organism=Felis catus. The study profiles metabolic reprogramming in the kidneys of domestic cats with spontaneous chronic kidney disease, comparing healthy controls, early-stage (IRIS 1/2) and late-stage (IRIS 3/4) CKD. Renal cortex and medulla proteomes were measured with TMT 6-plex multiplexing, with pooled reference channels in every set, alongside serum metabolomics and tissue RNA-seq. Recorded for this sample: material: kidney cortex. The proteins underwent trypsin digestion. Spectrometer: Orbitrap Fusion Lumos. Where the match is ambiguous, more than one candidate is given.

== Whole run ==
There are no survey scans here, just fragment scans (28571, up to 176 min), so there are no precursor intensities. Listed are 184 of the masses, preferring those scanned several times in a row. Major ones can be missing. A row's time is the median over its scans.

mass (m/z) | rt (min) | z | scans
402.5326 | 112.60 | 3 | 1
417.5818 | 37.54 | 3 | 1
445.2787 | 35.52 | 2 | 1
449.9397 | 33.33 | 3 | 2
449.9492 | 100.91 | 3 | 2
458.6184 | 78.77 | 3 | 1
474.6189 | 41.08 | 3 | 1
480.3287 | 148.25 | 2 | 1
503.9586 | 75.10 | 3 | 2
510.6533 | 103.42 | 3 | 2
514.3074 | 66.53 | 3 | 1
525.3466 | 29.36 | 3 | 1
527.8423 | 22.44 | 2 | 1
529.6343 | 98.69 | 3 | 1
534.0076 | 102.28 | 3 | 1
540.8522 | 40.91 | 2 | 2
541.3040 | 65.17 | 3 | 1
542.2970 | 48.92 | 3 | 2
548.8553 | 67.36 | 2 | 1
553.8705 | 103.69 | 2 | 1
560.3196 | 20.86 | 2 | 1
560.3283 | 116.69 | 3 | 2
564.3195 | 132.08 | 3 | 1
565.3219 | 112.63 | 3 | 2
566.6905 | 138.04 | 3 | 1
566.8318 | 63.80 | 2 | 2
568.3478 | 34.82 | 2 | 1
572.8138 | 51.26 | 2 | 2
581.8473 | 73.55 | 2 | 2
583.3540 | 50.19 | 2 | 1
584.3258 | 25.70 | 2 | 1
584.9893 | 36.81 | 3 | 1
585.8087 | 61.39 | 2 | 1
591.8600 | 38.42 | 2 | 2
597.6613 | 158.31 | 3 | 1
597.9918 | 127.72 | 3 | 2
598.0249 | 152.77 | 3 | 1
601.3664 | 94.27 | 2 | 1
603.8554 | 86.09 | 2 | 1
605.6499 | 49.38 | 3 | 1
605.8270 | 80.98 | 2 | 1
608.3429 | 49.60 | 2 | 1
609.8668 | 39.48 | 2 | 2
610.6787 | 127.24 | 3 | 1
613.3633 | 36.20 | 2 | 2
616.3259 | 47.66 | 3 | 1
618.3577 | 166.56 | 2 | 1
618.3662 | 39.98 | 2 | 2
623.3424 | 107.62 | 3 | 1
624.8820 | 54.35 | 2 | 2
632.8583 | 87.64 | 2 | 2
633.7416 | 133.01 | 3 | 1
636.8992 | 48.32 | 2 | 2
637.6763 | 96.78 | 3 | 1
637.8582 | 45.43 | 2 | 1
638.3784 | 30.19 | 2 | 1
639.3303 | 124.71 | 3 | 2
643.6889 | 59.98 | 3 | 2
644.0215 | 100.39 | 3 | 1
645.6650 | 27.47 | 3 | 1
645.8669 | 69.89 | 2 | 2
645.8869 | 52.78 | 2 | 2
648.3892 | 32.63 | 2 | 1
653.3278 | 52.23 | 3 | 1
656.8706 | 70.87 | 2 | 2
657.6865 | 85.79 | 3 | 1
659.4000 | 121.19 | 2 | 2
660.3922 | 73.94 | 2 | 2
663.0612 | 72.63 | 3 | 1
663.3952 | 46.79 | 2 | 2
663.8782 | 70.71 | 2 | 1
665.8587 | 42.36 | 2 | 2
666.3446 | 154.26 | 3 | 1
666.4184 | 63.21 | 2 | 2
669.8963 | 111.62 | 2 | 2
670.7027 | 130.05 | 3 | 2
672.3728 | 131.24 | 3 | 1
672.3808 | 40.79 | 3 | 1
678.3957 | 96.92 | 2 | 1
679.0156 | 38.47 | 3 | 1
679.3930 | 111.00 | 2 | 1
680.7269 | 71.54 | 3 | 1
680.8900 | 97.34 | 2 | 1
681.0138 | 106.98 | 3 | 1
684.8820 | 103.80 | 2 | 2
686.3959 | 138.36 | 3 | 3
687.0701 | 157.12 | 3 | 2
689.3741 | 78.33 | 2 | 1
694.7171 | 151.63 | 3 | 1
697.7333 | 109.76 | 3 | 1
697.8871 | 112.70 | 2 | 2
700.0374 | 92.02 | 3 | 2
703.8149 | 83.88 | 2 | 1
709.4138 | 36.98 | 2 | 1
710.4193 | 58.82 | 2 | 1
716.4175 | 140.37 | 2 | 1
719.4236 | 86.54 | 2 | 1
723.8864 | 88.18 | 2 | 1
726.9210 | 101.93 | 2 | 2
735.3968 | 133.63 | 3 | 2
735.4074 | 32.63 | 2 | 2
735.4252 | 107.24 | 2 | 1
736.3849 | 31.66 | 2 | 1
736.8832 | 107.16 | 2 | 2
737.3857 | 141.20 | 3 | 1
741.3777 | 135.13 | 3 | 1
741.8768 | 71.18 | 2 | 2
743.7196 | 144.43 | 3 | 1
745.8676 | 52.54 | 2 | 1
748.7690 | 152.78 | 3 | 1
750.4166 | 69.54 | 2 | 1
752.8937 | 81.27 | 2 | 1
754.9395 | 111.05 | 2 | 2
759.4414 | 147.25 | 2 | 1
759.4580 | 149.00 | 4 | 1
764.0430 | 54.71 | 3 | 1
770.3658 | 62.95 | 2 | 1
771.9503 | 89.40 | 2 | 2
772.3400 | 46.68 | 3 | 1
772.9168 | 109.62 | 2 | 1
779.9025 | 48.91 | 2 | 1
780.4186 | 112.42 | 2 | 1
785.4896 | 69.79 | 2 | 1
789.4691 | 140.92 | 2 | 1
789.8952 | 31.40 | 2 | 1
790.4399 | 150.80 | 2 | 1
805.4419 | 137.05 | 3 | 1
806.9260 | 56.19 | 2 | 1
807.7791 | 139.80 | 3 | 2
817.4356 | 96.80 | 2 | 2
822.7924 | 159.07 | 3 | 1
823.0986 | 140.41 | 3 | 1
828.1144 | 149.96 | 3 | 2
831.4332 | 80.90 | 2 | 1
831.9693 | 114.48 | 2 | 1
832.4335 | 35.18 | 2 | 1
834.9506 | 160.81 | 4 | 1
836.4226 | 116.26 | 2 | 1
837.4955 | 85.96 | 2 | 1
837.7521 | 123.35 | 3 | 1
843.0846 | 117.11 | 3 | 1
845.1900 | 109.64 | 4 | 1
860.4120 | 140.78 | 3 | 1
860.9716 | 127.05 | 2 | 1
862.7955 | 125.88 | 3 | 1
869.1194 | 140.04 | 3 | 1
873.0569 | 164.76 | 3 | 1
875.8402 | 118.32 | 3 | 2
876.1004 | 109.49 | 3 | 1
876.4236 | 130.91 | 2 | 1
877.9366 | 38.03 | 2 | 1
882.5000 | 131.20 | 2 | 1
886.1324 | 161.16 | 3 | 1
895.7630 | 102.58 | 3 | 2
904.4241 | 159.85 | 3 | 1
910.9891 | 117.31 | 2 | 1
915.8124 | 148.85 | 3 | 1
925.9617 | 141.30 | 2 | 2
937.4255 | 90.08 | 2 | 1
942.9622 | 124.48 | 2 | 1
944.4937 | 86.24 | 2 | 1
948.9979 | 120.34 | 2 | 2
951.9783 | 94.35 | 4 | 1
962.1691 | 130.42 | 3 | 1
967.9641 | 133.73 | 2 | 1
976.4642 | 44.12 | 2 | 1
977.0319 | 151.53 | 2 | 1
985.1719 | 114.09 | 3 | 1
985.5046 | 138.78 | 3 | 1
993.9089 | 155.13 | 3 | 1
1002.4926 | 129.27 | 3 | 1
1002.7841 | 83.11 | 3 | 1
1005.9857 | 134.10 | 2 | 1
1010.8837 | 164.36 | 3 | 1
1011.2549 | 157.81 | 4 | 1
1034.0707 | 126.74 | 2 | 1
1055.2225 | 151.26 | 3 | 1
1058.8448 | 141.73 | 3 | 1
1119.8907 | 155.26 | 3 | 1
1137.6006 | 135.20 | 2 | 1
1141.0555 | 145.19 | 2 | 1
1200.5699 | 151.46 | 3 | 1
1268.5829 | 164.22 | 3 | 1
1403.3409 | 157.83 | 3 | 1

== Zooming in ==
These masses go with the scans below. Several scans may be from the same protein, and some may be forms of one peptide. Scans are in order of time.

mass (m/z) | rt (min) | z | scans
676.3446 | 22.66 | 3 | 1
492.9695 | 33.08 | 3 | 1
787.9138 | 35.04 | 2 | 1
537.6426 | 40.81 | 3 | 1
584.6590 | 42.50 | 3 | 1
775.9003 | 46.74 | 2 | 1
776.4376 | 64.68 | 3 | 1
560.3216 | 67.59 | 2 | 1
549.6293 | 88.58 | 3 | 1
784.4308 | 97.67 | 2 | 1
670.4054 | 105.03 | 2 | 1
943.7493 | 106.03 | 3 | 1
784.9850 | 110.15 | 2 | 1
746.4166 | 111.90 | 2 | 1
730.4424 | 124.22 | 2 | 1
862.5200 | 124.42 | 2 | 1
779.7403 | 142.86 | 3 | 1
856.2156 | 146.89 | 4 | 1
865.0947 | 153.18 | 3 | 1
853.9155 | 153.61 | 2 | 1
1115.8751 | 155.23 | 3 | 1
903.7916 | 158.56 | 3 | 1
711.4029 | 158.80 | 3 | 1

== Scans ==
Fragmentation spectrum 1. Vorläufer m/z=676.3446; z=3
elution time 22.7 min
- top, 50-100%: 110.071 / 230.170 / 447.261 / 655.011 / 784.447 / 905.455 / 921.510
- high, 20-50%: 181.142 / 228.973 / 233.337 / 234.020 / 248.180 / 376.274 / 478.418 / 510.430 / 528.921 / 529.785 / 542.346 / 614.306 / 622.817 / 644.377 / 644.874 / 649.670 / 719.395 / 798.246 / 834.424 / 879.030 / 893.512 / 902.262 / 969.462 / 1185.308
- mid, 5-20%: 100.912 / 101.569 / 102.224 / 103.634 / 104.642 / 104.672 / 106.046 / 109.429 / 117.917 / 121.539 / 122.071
Putative peptide: (+229.16)-AAVAAGNHHADM(+15.99)EMK(+229.16)
Estimated confidence: uncertain, 60%
Alternative assignments: (+229.16)-AAVAAGNHHADMEM(+15.99)K(+229.16) - outside chance, 30%
Too few site-determining ions to place the modification firmly.
Assigned peaks (top candidate):
ion	m/z
imm(H)	110.071
cleaved tag	230.170
y1+	376.274
b9++	529.785
b4+	542.346
b11-NH3++	614.306
b11++	622.817
prec-CH4SO+++	655.011
y4-CH4SO+	719.395
b7+	784.447
y5-CH4SO+	834.424
a8+	893.512
y6-CH4SO+	905.455
b8+	921.510
y6+	969.462

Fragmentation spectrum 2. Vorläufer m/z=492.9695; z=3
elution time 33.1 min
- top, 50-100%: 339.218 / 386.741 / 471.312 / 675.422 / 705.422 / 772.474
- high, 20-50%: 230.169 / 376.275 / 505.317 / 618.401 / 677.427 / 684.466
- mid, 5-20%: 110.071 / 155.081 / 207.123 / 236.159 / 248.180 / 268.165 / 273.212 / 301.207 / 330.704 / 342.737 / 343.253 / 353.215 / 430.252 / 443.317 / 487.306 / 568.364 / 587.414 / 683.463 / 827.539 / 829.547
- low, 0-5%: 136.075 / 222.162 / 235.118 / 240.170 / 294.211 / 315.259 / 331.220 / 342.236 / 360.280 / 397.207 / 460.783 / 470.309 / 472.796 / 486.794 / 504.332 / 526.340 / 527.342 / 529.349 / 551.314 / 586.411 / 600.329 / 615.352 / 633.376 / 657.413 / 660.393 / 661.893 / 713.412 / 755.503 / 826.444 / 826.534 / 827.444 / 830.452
Putative peptide: (+229.16)-LQPHPGLEK(+229.16)
Estimated confidence: secure, 99%
Assigned peaks:
ion	m/z
imm(H)	110.071
int PG	155.081
int PH-CO	207.123
cleaved tag	230.169
int PH	235.118
int PGL	268.165
a1+	315.259
b1+	343.253
b4++	353.215
y1+	376.275
y5++	386.741
int PGLE	397.207
b6++	430.252
a2+	443.317
b2+	471.312
b7++	486.794
y2-H2O+	487.306
y2+	505.317
b8++	551.314
b3+	568.364
y3+	618.401
y4-H2O+	657.413
y4+	675.422
a4+	677.427
b4+	705.422
y5+	772.474

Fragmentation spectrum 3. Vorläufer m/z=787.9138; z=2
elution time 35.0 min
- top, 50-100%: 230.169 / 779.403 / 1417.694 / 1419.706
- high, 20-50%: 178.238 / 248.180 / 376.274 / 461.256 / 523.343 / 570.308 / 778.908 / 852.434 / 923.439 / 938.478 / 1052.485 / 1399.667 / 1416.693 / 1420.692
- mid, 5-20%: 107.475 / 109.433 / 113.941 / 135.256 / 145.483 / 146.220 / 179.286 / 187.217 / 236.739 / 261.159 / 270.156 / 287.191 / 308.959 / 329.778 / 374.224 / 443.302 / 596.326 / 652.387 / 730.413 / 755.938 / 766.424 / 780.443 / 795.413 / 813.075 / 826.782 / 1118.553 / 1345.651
Putative peptide: (+229.16)-GSSYGNQEFK(+229.16)
Estimated confidence: secure, 99%
Assigned peaks:
ion	m/z
cleaved tag	230.169
b1+	287.191
b2+	374.224
y1+	376.274
b3+	461.256
y2+	523.343
y3+	652.387
prec-H2O++	778.908
prec-NH3++	779.403
y4+	780.443
b7+	923.439
b8+	1052.485

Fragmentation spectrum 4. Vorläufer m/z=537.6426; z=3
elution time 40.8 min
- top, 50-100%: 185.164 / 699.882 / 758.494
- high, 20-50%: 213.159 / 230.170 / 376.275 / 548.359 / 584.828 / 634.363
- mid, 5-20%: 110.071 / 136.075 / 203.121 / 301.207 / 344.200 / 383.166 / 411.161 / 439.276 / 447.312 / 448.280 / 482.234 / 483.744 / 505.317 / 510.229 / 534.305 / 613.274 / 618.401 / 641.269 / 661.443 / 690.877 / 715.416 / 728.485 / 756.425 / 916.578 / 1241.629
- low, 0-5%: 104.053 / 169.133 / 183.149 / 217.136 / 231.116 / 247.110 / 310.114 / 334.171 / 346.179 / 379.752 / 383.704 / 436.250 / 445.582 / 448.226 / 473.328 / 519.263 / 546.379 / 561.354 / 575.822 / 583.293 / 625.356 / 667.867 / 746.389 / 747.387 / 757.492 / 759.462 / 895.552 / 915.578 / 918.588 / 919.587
Putative peptide: VIMVTGDHPITAK(+229.16)
Estimated confidence: secure, 99%
Assigned peaks:
ion	m/z
imm(M)	104.053
imm(H)	110.071
a2+	185.164
int MV-CO	203.121
b2+	213.159
cleaved tag	230.170
int MV	231.116
int GDH	310.114
b3+	344.200
y1+	376.275
y5++	379.752
int TGDH	411.161
y6-H2O++	439.276
y2+	447.312
y6++	448.280
y8++	534.305
y3+	548.359
y9-H2O++	575.822
y9++	584.828
y10-H2O++	625.356
y10++	634.363
y4+	661.443
y11-H2O++	690.877
y11++	699.882
y12++	756.425
y5+	758.494
y6+	895.552

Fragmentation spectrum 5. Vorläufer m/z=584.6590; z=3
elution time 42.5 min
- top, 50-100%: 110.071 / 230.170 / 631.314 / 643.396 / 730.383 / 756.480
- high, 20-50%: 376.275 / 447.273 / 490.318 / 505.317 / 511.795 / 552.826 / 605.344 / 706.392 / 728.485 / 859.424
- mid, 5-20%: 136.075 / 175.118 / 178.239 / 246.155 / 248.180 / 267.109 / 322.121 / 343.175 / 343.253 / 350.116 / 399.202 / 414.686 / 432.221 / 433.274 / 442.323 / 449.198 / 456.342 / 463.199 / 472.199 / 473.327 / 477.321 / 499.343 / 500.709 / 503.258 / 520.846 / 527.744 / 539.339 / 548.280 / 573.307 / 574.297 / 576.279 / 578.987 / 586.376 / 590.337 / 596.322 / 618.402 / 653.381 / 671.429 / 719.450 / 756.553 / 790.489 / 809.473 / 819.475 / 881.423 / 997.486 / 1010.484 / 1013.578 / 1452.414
Putative peptide: (+229.16)-LVGSGLHEVGAAGEAR
Estimated confidence: secure, 99%
Assigned peaks:
ion	m/z
imm(H)	110.071
y1+	175.118
cleaved tag	230.170
y2+	246.155
int HE	267.109
b1+	343.253
y4+	432.221
b2+	442.323
b7++	447.273
b3+	499.343
y5+	503.258
b8++	511.795
y6+	574.297
prec-NH3+++	578.987
b4+	586.376
y7+	631.314
b5+	643.396
a6+	728.485
y8+	730.383
b6+	756.480
y9+	859.424

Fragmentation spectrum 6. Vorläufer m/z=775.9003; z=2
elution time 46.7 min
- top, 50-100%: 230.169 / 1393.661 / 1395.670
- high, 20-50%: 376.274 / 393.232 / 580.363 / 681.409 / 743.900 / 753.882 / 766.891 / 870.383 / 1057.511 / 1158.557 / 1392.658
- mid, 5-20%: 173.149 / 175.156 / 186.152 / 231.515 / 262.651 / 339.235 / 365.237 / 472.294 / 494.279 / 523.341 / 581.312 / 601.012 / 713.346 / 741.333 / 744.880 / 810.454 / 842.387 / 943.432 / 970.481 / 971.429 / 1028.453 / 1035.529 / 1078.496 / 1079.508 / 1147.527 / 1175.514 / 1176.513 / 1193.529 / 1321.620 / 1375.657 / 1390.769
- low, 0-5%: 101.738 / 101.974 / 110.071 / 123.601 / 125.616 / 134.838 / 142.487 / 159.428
Putative peptide: (+229.16)-YTSC(+57.02)ETGFK(+229.16)
Estimated confidence: secure, 99%
Assigned peaks:
ion	m/z
cleaved tag	230.169
a1+	365.237
y1+	376.274
b1+	393.232
b2+	494.279
y2+	523.341
y3+	580.363
b3+	581.312
y4+	681.409
a4+	713.346
b4+	741.333
prec-H2O++	766.891
y5+	810.454
a5+	842.387
b5+	870.383
a6+	943.432
y6+	970.481
b6+	971.429
b7+	1028.453
y7+	1057.511
a8+	1147.527
y8+	1158.557
b8+	1175.514
b8+ 13C	1176.513

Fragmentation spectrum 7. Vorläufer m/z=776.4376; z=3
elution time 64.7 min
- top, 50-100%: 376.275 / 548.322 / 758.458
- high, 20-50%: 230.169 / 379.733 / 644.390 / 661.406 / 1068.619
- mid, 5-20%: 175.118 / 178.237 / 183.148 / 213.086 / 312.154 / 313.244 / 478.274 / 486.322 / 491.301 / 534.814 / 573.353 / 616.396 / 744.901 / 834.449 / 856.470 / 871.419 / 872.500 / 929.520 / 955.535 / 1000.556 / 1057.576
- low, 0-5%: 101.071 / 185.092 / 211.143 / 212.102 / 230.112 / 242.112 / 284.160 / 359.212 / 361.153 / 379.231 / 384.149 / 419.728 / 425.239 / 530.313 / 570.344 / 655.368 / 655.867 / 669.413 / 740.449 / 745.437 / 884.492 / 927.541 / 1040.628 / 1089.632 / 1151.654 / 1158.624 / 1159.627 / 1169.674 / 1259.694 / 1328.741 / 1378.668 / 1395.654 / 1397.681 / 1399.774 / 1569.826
Putative peptide: (+229.16)-MLARGSGPEQRTGLAVLWR
Estimated confidence: outside chance, 30%
Assigned peaks:
ion	m/z
imm(Q)	101.071
y1+	175.118
cleaved tag	230.169
int SGP	242.112
b5++	379.733
y4+	573.353
y5+	644.390
y11-H2O++	655.867
b5-H2O+	740.449
b5+	758.458
b7-H2O+	884.492
y11+	1328.741

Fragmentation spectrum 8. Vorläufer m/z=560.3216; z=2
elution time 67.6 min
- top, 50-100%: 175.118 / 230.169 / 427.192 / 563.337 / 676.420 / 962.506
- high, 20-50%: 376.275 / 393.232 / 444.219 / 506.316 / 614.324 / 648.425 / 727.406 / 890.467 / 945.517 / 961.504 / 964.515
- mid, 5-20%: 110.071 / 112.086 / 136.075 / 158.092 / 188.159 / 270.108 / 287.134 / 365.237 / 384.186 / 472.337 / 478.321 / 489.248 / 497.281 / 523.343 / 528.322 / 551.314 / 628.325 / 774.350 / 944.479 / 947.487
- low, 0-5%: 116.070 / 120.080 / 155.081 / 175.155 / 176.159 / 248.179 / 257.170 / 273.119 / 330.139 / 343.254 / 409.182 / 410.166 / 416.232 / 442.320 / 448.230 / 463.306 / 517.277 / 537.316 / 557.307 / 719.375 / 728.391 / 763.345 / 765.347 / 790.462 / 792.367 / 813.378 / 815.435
Putative peptide: (+229.16)-YLGIPGDR
Estimated confidence: secure, 99%
Assigned peaks:
ion	m/z
imm(R-NH3)	112.086
imm(Y)	136.075
int PG	155.081
y1-NH3+	158.092
y1+	175.118
cleaved tag	230.169
int PGD	270.108
y2-NH3+	273.119
y3-NH3+	330.139
a1+	365.237
b1+	393.232
y4-NH3+	427.192
y4+	444.219
a2+	478.321
b2+	506.316
prec-H2O++	551.314
y5+	557.307
b3+	563.337
y6+	614.324
a4+	648.425
b4+	676.420
y7+	727.406
b7+	945.517

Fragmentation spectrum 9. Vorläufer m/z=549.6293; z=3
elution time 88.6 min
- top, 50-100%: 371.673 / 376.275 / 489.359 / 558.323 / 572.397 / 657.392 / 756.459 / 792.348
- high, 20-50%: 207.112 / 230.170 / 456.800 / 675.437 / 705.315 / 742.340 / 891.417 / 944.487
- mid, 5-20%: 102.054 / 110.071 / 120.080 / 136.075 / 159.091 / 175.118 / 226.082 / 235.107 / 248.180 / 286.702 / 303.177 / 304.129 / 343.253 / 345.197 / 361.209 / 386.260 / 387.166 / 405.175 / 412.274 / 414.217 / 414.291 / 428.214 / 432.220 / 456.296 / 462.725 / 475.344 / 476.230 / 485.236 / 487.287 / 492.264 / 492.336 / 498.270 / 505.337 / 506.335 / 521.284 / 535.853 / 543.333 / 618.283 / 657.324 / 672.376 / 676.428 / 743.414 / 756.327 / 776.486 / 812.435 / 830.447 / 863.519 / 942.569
Putative peptide: (+229.16)-WAAVVVSSGEEQR
Estimated confidence: secure, 99%
Assigned peaks:
ion	m/z
imm(E)	102.054
imm(W)	159.091
y1+	175.118
cleaved tag	230.170
y2+	303.177
y3+	432.220
b2+	487.287
b3+	558.323
y5+	618.283
b4+	657.392
y6+	705.315
b5+	756.459
y7+	792.348
y8+	891.417

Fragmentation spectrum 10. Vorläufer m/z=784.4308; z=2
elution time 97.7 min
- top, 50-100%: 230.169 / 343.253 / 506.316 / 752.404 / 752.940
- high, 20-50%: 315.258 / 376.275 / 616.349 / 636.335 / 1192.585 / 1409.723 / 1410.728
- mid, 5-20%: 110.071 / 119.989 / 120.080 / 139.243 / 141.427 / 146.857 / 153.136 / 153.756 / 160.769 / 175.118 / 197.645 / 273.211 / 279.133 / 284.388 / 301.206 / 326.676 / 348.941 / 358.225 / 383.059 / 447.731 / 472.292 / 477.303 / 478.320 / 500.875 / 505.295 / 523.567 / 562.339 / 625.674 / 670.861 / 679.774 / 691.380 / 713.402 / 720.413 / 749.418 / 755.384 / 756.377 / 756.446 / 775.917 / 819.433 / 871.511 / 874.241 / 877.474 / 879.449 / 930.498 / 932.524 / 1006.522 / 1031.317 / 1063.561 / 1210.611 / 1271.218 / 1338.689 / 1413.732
Putative peptide: (+229.16)-AGFMLQEADK(+229.16)
Estimated confidence: secure, 99%
Assigned peaks:
ion	m/z
imm(F)	120.080
cleaved tag	230.169
a1+	273.211
b1+	301.206
b2+	358.225
y1+	376.275
a3+	477.303
b3+	505.295
y3+	562.339
b4+	636.335
y4+	691.380
b5+	749.418
prec-NH3++	775.917
y5+	819.433
b6+	877.474
y6+	932.524
b7+	1006.522
y7+	1063.561
b9+	1192.585
y8+	1210.611

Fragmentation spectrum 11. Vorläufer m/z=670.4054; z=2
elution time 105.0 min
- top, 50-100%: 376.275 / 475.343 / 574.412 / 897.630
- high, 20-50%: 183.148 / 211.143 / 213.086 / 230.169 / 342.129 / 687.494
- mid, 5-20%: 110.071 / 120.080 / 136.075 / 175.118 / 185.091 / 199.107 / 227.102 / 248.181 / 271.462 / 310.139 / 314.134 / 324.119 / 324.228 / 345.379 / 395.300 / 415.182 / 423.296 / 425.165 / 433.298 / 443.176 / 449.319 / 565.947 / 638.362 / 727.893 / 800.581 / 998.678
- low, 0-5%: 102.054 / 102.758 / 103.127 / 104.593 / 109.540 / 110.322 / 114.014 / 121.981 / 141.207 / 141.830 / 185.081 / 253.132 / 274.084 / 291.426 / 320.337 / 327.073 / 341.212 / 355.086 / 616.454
Putative peptide: DPETPIIVVK(+229.16)
Estimated confidence: secure, 99%
Assigned peaks:
ion	m/z
imm(E)	102.054
int PI-CO	183.148
a2+	185.091
int TP	199.107
int PI	211.143
b2+	213.086
int PE	227.102
cleaved tag	230.169
a3+	314.134
b3-H2O+	324.119
int PII	324.228
b3+	342.129
y1+	376.275
a4+	415.182
int PIIV	423.296
b4-H2O+	425.165
b4+	443.176
y6++	449.319
y2+	475.343
y3+	574.412
y4+	687.494
y5+	800.581
y6+	897.630
y7+	998.678

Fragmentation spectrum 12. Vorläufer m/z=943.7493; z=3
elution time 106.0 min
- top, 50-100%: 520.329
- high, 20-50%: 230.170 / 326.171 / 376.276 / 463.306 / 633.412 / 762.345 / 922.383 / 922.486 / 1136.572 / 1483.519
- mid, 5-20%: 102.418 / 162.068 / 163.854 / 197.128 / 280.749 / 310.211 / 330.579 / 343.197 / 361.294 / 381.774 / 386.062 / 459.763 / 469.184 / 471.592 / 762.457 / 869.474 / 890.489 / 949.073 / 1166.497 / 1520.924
Putative peptide: (+229.16)-DNSTDC(+57.02)C(+57.02)GDNDPIDVC(+57.02)EIGSK(+229.16)
Estimated confidence: secure, 99%
Assigned peaks:
ion	m/z
cleaved tag	230.170
int DPI	326.171
y1+	376.276
y2+	463.306
y3+	520.329
y4+	633.412
b5+	762.345
y5+	762.457
b6+	922.383
y6+	922.486
y8+	1136.572
b11+	1483.519

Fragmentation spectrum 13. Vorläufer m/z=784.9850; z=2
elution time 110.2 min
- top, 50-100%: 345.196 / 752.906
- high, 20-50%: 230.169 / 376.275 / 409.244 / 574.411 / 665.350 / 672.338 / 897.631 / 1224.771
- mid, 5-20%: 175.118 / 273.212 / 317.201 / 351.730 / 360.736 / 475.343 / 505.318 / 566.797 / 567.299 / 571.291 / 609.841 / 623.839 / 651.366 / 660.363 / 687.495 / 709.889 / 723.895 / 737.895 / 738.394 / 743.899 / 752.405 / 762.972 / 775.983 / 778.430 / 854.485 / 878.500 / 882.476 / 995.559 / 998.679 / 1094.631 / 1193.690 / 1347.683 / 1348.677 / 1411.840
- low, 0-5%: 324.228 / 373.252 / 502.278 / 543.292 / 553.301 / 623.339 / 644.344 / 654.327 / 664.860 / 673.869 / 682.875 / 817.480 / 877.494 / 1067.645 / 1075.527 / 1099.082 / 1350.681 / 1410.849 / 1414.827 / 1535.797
Compared with scan 11, the neutral mass is about 229.16 Da heavier. Recurring here: scan 11's y1+, y2+, y3+, y4+, y6+ and y7+. Moved by the same mass: scan 11's b3+ to 571.291, b4+ to 672.338.
Putative peptide: (+229.16)-DPETPIIVVK(+229.16)
Estimated confidence: secure, 99%
Assigned peaks:
ion	m/z
cleaved tag	230.169
a1+	317.201
int PII	324.228
b1+	345.196
y1+	376.275
y2+	475.343
a3+	543.292
b3+	571.291
y3+	574.411
a4+	644.344
int PETPII	651.366
b4-H2O+	654.327
b4+	672.338
y4+	687.495
prec-H2O++	775.983
a6+	854.485
b6+	882.476
y6+	897.631
b7+	995.559
y7+	998.679
b8+	1094.631
b9+	1193.690
y9+	1224.771

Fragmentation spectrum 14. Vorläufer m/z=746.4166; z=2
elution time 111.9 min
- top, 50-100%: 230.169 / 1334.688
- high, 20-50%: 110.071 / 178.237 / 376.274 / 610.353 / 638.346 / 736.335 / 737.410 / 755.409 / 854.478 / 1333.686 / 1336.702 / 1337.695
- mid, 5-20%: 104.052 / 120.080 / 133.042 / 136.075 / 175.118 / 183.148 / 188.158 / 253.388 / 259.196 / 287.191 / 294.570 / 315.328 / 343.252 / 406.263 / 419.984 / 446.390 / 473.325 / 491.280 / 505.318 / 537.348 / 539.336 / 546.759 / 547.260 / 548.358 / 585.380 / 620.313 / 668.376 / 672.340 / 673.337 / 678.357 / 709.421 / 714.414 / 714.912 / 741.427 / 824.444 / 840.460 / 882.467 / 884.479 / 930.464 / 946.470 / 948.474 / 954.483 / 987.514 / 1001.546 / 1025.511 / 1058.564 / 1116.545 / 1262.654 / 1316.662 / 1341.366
Putative peptide: (+229.16)-GFGFVSYEK(+229.16)
Estimated confidence: secure, 99%
Assigned peaks:
ion	m/z
imm(F)	120.080
imm(Y)	136.075
cleaved tag	230.169
a1+	259.196
b1+	287.191
y1+	376.274
a2+	406.263
b3+	491.280
y2+	505.318
a4+	610.353
b4+	638.346
y3+	668.376
a5+	709.421
b5+	737.410
y4+	755.409
b6+	824.444
y5+	854.478
b7+	987.514
y6+	1001.546
y7+	1058.564
b8+	1116.545

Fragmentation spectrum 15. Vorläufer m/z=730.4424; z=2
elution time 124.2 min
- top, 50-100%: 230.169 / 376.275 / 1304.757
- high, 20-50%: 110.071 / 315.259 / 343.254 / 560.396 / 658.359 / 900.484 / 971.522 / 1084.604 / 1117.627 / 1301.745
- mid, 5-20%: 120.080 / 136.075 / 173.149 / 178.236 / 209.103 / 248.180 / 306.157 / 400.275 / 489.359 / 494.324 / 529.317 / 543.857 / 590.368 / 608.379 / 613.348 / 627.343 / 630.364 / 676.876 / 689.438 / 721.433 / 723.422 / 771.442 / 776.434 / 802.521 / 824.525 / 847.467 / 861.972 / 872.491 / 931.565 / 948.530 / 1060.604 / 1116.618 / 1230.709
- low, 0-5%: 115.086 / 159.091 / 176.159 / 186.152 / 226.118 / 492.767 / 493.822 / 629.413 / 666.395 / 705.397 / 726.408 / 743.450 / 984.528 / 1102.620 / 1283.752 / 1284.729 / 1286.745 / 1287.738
Putative peptide: (+229.16)-GELELEALK(+229.16)
Estimated confidence: uncertain, 50%
Alternative assignments: (+229.16)-GELELAELK(+229.16) - outside chance, 20%
The order of two neighbouring residues is in doubt.
Assigned peaks (top candidate):
ion	m/z
cleaved tag	230.169
y1+	376.275
y2+	489.359
b3+	529.317
y3+	560.396
a4+	630.364
b4+	658.359
y4+	689.438
prec-H2O++	721.433
a5+	743.450
b5+	771.442
y5+	802.521
a6+	872.491
b6+	900.484
y6+	931.565
b7+	971.522
b8+	1084.604

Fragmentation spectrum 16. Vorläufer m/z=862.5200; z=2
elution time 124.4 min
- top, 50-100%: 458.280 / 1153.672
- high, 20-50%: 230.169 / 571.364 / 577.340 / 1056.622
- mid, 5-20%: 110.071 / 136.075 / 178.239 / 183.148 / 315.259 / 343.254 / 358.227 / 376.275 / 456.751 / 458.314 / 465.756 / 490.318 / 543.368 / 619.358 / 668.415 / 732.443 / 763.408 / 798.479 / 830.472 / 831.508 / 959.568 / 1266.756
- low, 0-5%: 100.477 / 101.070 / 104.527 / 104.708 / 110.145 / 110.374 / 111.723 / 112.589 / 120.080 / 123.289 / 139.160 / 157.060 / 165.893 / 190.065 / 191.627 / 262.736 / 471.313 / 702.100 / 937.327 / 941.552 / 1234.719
Putative peptide: (+229.16)-IDIPPGAVLENK(+229.16)
Estimated confidence: secure, 99%
Assigned peaks:
ion	m/z
cleaved tag	230.169
a1+	315.259
b1+	343.254
y1+	376.275
b2+	458.280
y2+	490.318
a3+	543.368
b3+	571.364
y9++	577.340
y3+	619.358
b4+	668.415
y4+	732.443
y5+	831.508
y7-H2O+	941.552
y7+	959.568
y8+	1056.622
y9+	1153.672
b10+	1234.719
y10+	1266.756

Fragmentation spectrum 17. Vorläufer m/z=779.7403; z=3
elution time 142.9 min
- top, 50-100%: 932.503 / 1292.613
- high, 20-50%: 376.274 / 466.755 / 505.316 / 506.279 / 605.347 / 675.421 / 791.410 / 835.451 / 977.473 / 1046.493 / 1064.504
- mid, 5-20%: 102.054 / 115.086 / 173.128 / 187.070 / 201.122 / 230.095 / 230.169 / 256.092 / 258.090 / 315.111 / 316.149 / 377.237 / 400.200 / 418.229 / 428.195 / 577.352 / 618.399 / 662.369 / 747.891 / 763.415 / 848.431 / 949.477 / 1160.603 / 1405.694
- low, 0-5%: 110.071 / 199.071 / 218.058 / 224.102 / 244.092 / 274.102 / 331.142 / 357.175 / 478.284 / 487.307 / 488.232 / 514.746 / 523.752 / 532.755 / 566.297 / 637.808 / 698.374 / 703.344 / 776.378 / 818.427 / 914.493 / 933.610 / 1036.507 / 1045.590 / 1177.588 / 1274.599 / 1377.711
Putative peptide: (+229.16)-FEVGEGESLDLPC(+57.02)GLEK(+229.16)
Estimated confidence: secure, 99%
Assigned peaks:
ion	m/z
imm(E)	102.054
int SL-CO	173.128
int GE	187.070
int SL	201.122
int C(+57.02)G	218.058
int PC(+57.02)-CO	230.095
cleaved tag	230.169
int GEG	244.092
int GES-H2O	256.092
int PC(+57.02)	258.090
int GES	274.102
int PC(+57.02)G	315.111
int SLD	316.149
int C(+57.02)GL	331.142
y1+	376.274
b1+	377.237
y5++	418.229
int LPC(+57.02)G	428.195
y6++	466.755
a2+	478.284
y2-H2O+	487.307
y2+	505.316
b2+	506.279
a3+	577.352
b3+	605.347
y3+	618.399
b4+	662.369
y4+	675.421
a5+	763.415
b5+	791.410
y5-NH3+	818.427
y5+	835.451
b6+	848.431
y6-H2O+	914.493
y6+	932.503
a7+	949.477
b7+	977.473
a8+	1036.507
y7+	1045.590
b8-H2O+	1046.493
b8+	1064.504
y8+	1160.603
b9+	1177.588
b10-H2O+	1274.599
b10+	1292.613
a11+	1377.711
b11+	1405.694

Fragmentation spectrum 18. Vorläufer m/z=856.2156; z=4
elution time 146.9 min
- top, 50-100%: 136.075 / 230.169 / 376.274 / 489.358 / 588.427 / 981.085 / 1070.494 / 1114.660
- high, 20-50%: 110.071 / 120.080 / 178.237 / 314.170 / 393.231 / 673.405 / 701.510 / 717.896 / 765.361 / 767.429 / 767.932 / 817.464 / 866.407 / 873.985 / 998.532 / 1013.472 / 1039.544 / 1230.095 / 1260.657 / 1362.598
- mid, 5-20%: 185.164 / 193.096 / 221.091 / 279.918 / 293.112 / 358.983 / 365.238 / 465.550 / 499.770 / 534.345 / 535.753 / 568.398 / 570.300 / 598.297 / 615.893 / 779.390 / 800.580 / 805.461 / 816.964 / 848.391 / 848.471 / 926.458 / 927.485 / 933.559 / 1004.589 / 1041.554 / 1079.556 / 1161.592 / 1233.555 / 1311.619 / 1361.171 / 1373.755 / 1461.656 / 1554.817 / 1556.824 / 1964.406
Putative peptide: (+229.16)-YNEETFGYEVPIK(+229.16)EEGDYVLVLK(+229.16)
Estimated confidence: secure, 99%
Assigned peaks:
ion	m/z
imm(F)	120.080
imm(Y)	136.075
int GY-CO	193.096
int GY	221.091
cleaved tag	230.169
int YE	293.112
a1+	365.238
y1+	376.274
b1+	393.231
y2+	489.358
int PIK(+229.16)	568.398
y3+	588.427
y4+	701.510
b4+	765.361
y5+	800.580
b5-H2O+	848.391
b5+	866.407
y13++	981.085
b6+	1013.472
b7+	1070.494
b14++	1079.556
b17++	1230.095
b8+	1233.555
b18++	1311.619
b19++	1361.171
b9+	1362.598
b10+	1461.656

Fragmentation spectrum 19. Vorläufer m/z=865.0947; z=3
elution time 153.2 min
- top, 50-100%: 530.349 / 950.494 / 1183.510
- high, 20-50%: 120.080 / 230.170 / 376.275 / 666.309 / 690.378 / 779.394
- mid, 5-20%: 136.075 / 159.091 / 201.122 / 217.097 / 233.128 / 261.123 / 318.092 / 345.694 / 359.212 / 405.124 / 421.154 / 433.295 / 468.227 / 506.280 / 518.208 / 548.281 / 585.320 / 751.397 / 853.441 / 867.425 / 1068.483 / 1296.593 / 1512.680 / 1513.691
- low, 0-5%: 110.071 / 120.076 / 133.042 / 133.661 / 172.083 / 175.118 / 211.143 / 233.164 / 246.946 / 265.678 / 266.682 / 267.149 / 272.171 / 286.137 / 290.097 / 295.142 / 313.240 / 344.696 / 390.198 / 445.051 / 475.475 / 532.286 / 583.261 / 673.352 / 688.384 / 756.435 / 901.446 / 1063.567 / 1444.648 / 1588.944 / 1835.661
Putative peptide: (+229.16)-EFC(+57.02)ISSDDLFSLPYC(+57.02)PGK(+229.16)
Estimated confidence: secure, 99%
Assigned peaks:
ion	m/z
imm(F)	120.080
imm(C(cam))	133.042
imm(Y)	136.075
int IS	201.122
int LP	211.143
cleaved tag	230.170
int PY-CO	233.128
int PY	261.123
y3++	265.678
int SSD	290.097
int SDD	318.092
y4++	345.694
b1+	359.212
y1+	376.275
int SSDD	405.124
int PYC(+57.02)	421.154
y2+	433.295
b2+	506.280
int PYC(+57.02)P	518.208
y3+	530.349
b3+	666.309
y4-NH3+	673.352
y4+	690.378
a4+	751.397
b4+	779.394
y5+	853.441
y6+	950.494
b7+	1068.483
b8+	1183.510
b9+	1296.593
b11-H2O+	1512.680
b11-H2O+ 13C	1513.691

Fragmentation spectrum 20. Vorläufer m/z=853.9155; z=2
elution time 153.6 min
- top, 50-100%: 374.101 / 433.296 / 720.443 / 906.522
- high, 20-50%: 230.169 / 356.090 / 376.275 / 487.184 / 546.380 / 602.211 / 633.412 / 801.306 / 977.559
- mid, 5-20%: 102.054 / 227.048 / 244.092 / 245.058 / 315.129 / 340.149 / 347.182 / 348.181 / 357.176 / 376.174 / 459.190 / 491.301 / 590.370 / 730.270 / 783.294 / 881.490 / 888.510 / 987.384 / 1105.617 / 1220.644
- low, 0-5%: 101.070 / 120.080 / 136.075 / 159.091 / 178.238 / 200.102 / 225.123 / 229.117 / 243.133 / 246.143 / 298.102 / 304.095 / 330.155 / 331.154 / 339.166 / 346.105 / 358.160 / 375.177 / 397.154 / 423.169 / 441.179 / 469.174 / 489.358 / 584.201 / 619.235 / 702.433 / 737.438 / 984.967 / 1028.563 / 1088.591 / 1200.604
Putative peptide: none found

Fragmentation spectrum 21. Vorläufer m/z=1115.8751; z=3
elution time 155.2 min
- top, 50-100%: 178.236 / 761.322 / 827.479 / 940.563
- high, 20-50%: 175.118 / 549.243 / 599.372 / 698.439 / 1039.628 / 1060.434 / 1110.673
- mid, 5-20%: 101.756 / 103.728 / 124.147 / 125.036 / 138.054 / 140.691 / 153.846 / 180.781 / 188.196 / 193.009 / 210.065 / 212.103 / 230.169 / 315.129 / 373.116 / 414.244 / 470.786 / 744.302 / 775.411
Putative peptide: (+229.16)-QQLVELVAEQADLEQTFNPSDPDC(+57.02)VDR
Estimated confidence: probable, 90%
Assigned peaks:
ion	m/z
y1+	175.118
int NP	212.103
cleaved tag	230.169
int QAD	315.129
int PDC(+57.02)	373.116
y4+	549.243
b3+	599.372
b4+	698.439
y6-NH3+	744.302
y6+	761.322
b5+	827.479
b6+	940.563
b7+	1039.628
y9+	1060.434
b8+	1110.673

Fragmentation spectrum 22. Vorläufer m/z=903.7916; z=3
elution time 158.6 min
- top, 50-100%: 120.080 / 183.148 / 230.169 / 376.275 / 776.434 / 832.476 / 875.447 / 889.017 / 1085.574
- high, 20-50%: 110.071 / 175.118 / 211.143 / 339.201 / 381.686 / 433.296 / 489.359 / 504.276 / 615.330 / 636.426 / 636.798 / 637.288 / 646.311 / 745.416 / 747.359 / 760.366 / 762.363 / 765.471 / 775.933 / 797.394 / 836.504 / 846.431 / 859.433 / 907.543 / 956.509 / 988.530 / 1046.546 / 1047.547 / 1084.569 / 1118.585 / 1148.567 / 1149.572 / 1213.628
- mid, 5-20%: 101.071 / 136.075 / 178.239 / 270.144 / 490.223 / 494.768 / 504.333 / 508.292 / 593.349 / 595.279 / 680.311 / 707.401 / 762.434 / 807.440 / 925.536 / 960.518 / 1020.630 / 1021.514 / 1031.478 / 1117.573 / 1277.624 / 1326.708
Putative peptide: (+229.16)-QAADM(+15.99)ILLDDNFASIVTGVEEGR
Estimated confidence: secure, 99%
Assigned peaks:
ion	m/z
imm(Q)	101.071
imm(F)	120.080
y1+	175.118
cleaved tag	230.169
y4+	490.223
b4+	615.330
y6+	646.311
y7+	747.359
b5+	762.363
y8+	846.431
b6+	875.447
b7+	988.530
y10+	1046.546
y10+ 13C	1047.547
y11+	1117.573
y11+ 13C	1118.585
Probable second peptide in the scan: (+229.16)-SQDAEVGDGTTSVTLLAAEFLK(+229.16) (3+), giving y1+ 376.275, y2+ 489.359, y3+ 636.426, b5+ 760.366, y4+ 765.471, y5+ 836.504, b6+ 859.433, y6+ 907.543, y7+ 1020.630, b8+ 1031.478

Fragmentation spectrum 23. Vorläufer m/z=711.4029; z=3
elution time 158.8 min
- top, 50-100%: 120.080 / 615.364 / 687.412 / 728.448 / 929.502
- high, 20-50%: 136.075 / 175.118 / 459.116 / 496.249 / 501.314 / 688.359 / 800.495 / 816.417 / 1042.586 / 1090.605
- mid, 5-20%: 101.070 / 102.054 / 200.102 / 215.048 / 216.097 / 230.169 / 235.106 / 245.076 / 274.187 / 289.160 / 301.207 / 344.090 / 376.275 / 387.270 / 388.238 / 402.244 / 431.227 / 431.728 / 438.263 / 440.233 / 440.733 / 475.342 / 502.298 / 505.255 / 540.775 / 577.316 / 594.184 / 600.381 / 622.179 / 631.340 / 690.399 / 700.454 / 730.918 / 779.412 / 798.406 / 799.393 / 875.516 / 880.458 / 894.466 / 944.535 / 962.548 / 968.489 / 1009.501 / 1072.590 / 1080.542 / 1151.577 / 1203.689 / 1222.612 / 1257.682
Putative peptide: (+229.16)-GTLGGLFSQILQGEDIVR
Estimated confidence: secure, 99%
Assigned peaks:
ion	m/z
imm(Q)	101.070
imm(E)	102.054
imm(F)	120.080
y1+	175.118
int SQ	216.097
cleaved tag	230.169
int FS	235.106
int ED	245.076
y2+	274.187
y3+	387.270
b2+	388.238
y4+	502.298
y10-NH3++	577.316
b5+	615.364
y5+	631.340
y6+	688.359
a6+	700.454
b6+	728.448
y14-NH3++	779.412
y7-H2O+	798.406
y7-NH3+	799.393
y7+	816.417
b7+	875.516
y8+	929.502
b8-H2O+	944.535
b8+	962.548
y9+	1042.586
b9-H2O+	1072.590
b9+	1090.605
b10+	1203.689
y11+	1257.682

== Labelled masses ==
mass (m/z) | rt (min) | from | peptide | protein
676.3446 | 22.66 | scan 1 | (+229.16)-AAVAAGNHHADM(+15.99)EMK(+229.16) (site uncertain) | FKBP4
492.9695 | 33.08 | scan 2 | (+229.16)-LQPHPGLEK(+229.16) | MLEC
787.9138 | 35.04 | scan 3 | (+229.16)-GSSYGNQEFK(+229.16) | AGPAT3
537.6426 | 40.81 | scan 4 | VIMVTGDHPITAK(+229.16) | ATP1A1
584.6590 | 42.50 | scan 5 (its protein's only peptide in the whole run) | (+229.16)-LVGSGLHEVGAAGEAR | EMILIN1 (rests on one peptide)
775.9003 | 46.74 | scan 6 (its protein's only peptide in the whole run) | (+229.16)-YTSC(+57.02)ETGFK(+229.16) | NT5C2 (rests on one peptide)
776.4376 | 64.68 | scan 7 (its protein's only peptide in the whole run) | (+229.16)-MLARGSGPEQRTGLAVLWR (only a guess) | LRTM2, if the peptide is right (rests on one peptide)
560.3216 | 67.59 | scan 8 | (+229.16)-YLGIPGDR | TXNRD1
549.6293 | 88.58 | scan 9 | (+229.16)-WAAVVVSSGEEQR | FLA-E
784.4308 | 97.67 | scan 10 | (+229.16)-AGFMLQEADK(+229.16) | PLS1
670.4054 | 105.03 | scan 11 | DPETPIIVVK(+229.16) | VIL1
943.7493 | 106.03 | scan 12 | (+229.16)-DNSTDC(+57.02)C(+57.02)GDNDPIDVC(+57.02)EIGSK(+229.16) | PPA2
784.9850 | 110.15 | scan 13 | (+229.16)-DPETPIIVVK(+229.16) | VIL1
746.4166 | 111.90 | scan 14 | (+229.16)-GFGFVSYEK(+229.16) | a variant or close relative of PABPC1
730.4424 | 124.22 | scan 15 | (+229.16)-GELELEALK(+229.16) (only a guess) | -
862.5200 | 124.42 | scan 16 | (+229.16)-IDIPPGAVLENK(+229.16) | UGP2
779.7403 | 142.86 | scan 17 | (+229.16)-FEVGEGESLDLPC(+57.02)GLEK(+229.16) | FKBP4
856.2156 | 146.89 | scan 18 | (+229.16)-YNEETFGYEVPIK(+229.16)EEGDYVLVLK(+229.16) | MLEC
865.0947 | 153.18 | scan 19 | (+229.16)-EFC(+57.02)ISSDDLFSLPYC(+57.02)PGK(+229.16) | TXNRD1
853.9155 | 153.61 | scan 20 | unassigned | -
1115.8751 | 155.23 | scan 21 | (+229.16)-QQLVELVAEQADLEQTFNPSDPDC(+57.02)VDR | API5
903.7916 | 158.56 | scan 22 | (+229.16)-QAADM(+15.99)ILLDDNFASIVTGVEEGR | ATP1A1
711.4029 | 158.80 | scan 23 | (+229.16)-GTLGGLFSQILQGEDIVR | API5

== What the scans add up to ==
- Scans 1 and 17: 2 peptides of peptidylprolyl isomerase (FKBP4, A0ABI7Z705). These scans cover residues 190-206 and 427-441 of its 464 residues.
- Scans 2 and 18: 2 peptides of Malectin domain-containing protein (MLEC, A0ABI7YKU8). These scans cover residues 102-124 and 219-227 of its 290 residues.
- Scans 4 and 22: 2 peptides of Sodium/potassium-transporting ATPase subunit alpha (ATP1A1, A0ABI8A2Q4). These scans cover residues 643-655 and 774-796 of its 1075 residues.
- Scans 8 and 19: 2 peptides of Thioredoxin reductase 1, cytoplasmic (TXNRD1, A0ABI7XWG7). These scans cover residues 332-357 of its 662 residues.
- Scans 21 and 23: 2 peptides of Apoptosis inhibitor 5 (API5, A0ABI7ZNT8). These scans cover residues 131-148 and 211-237 of its 524 residues.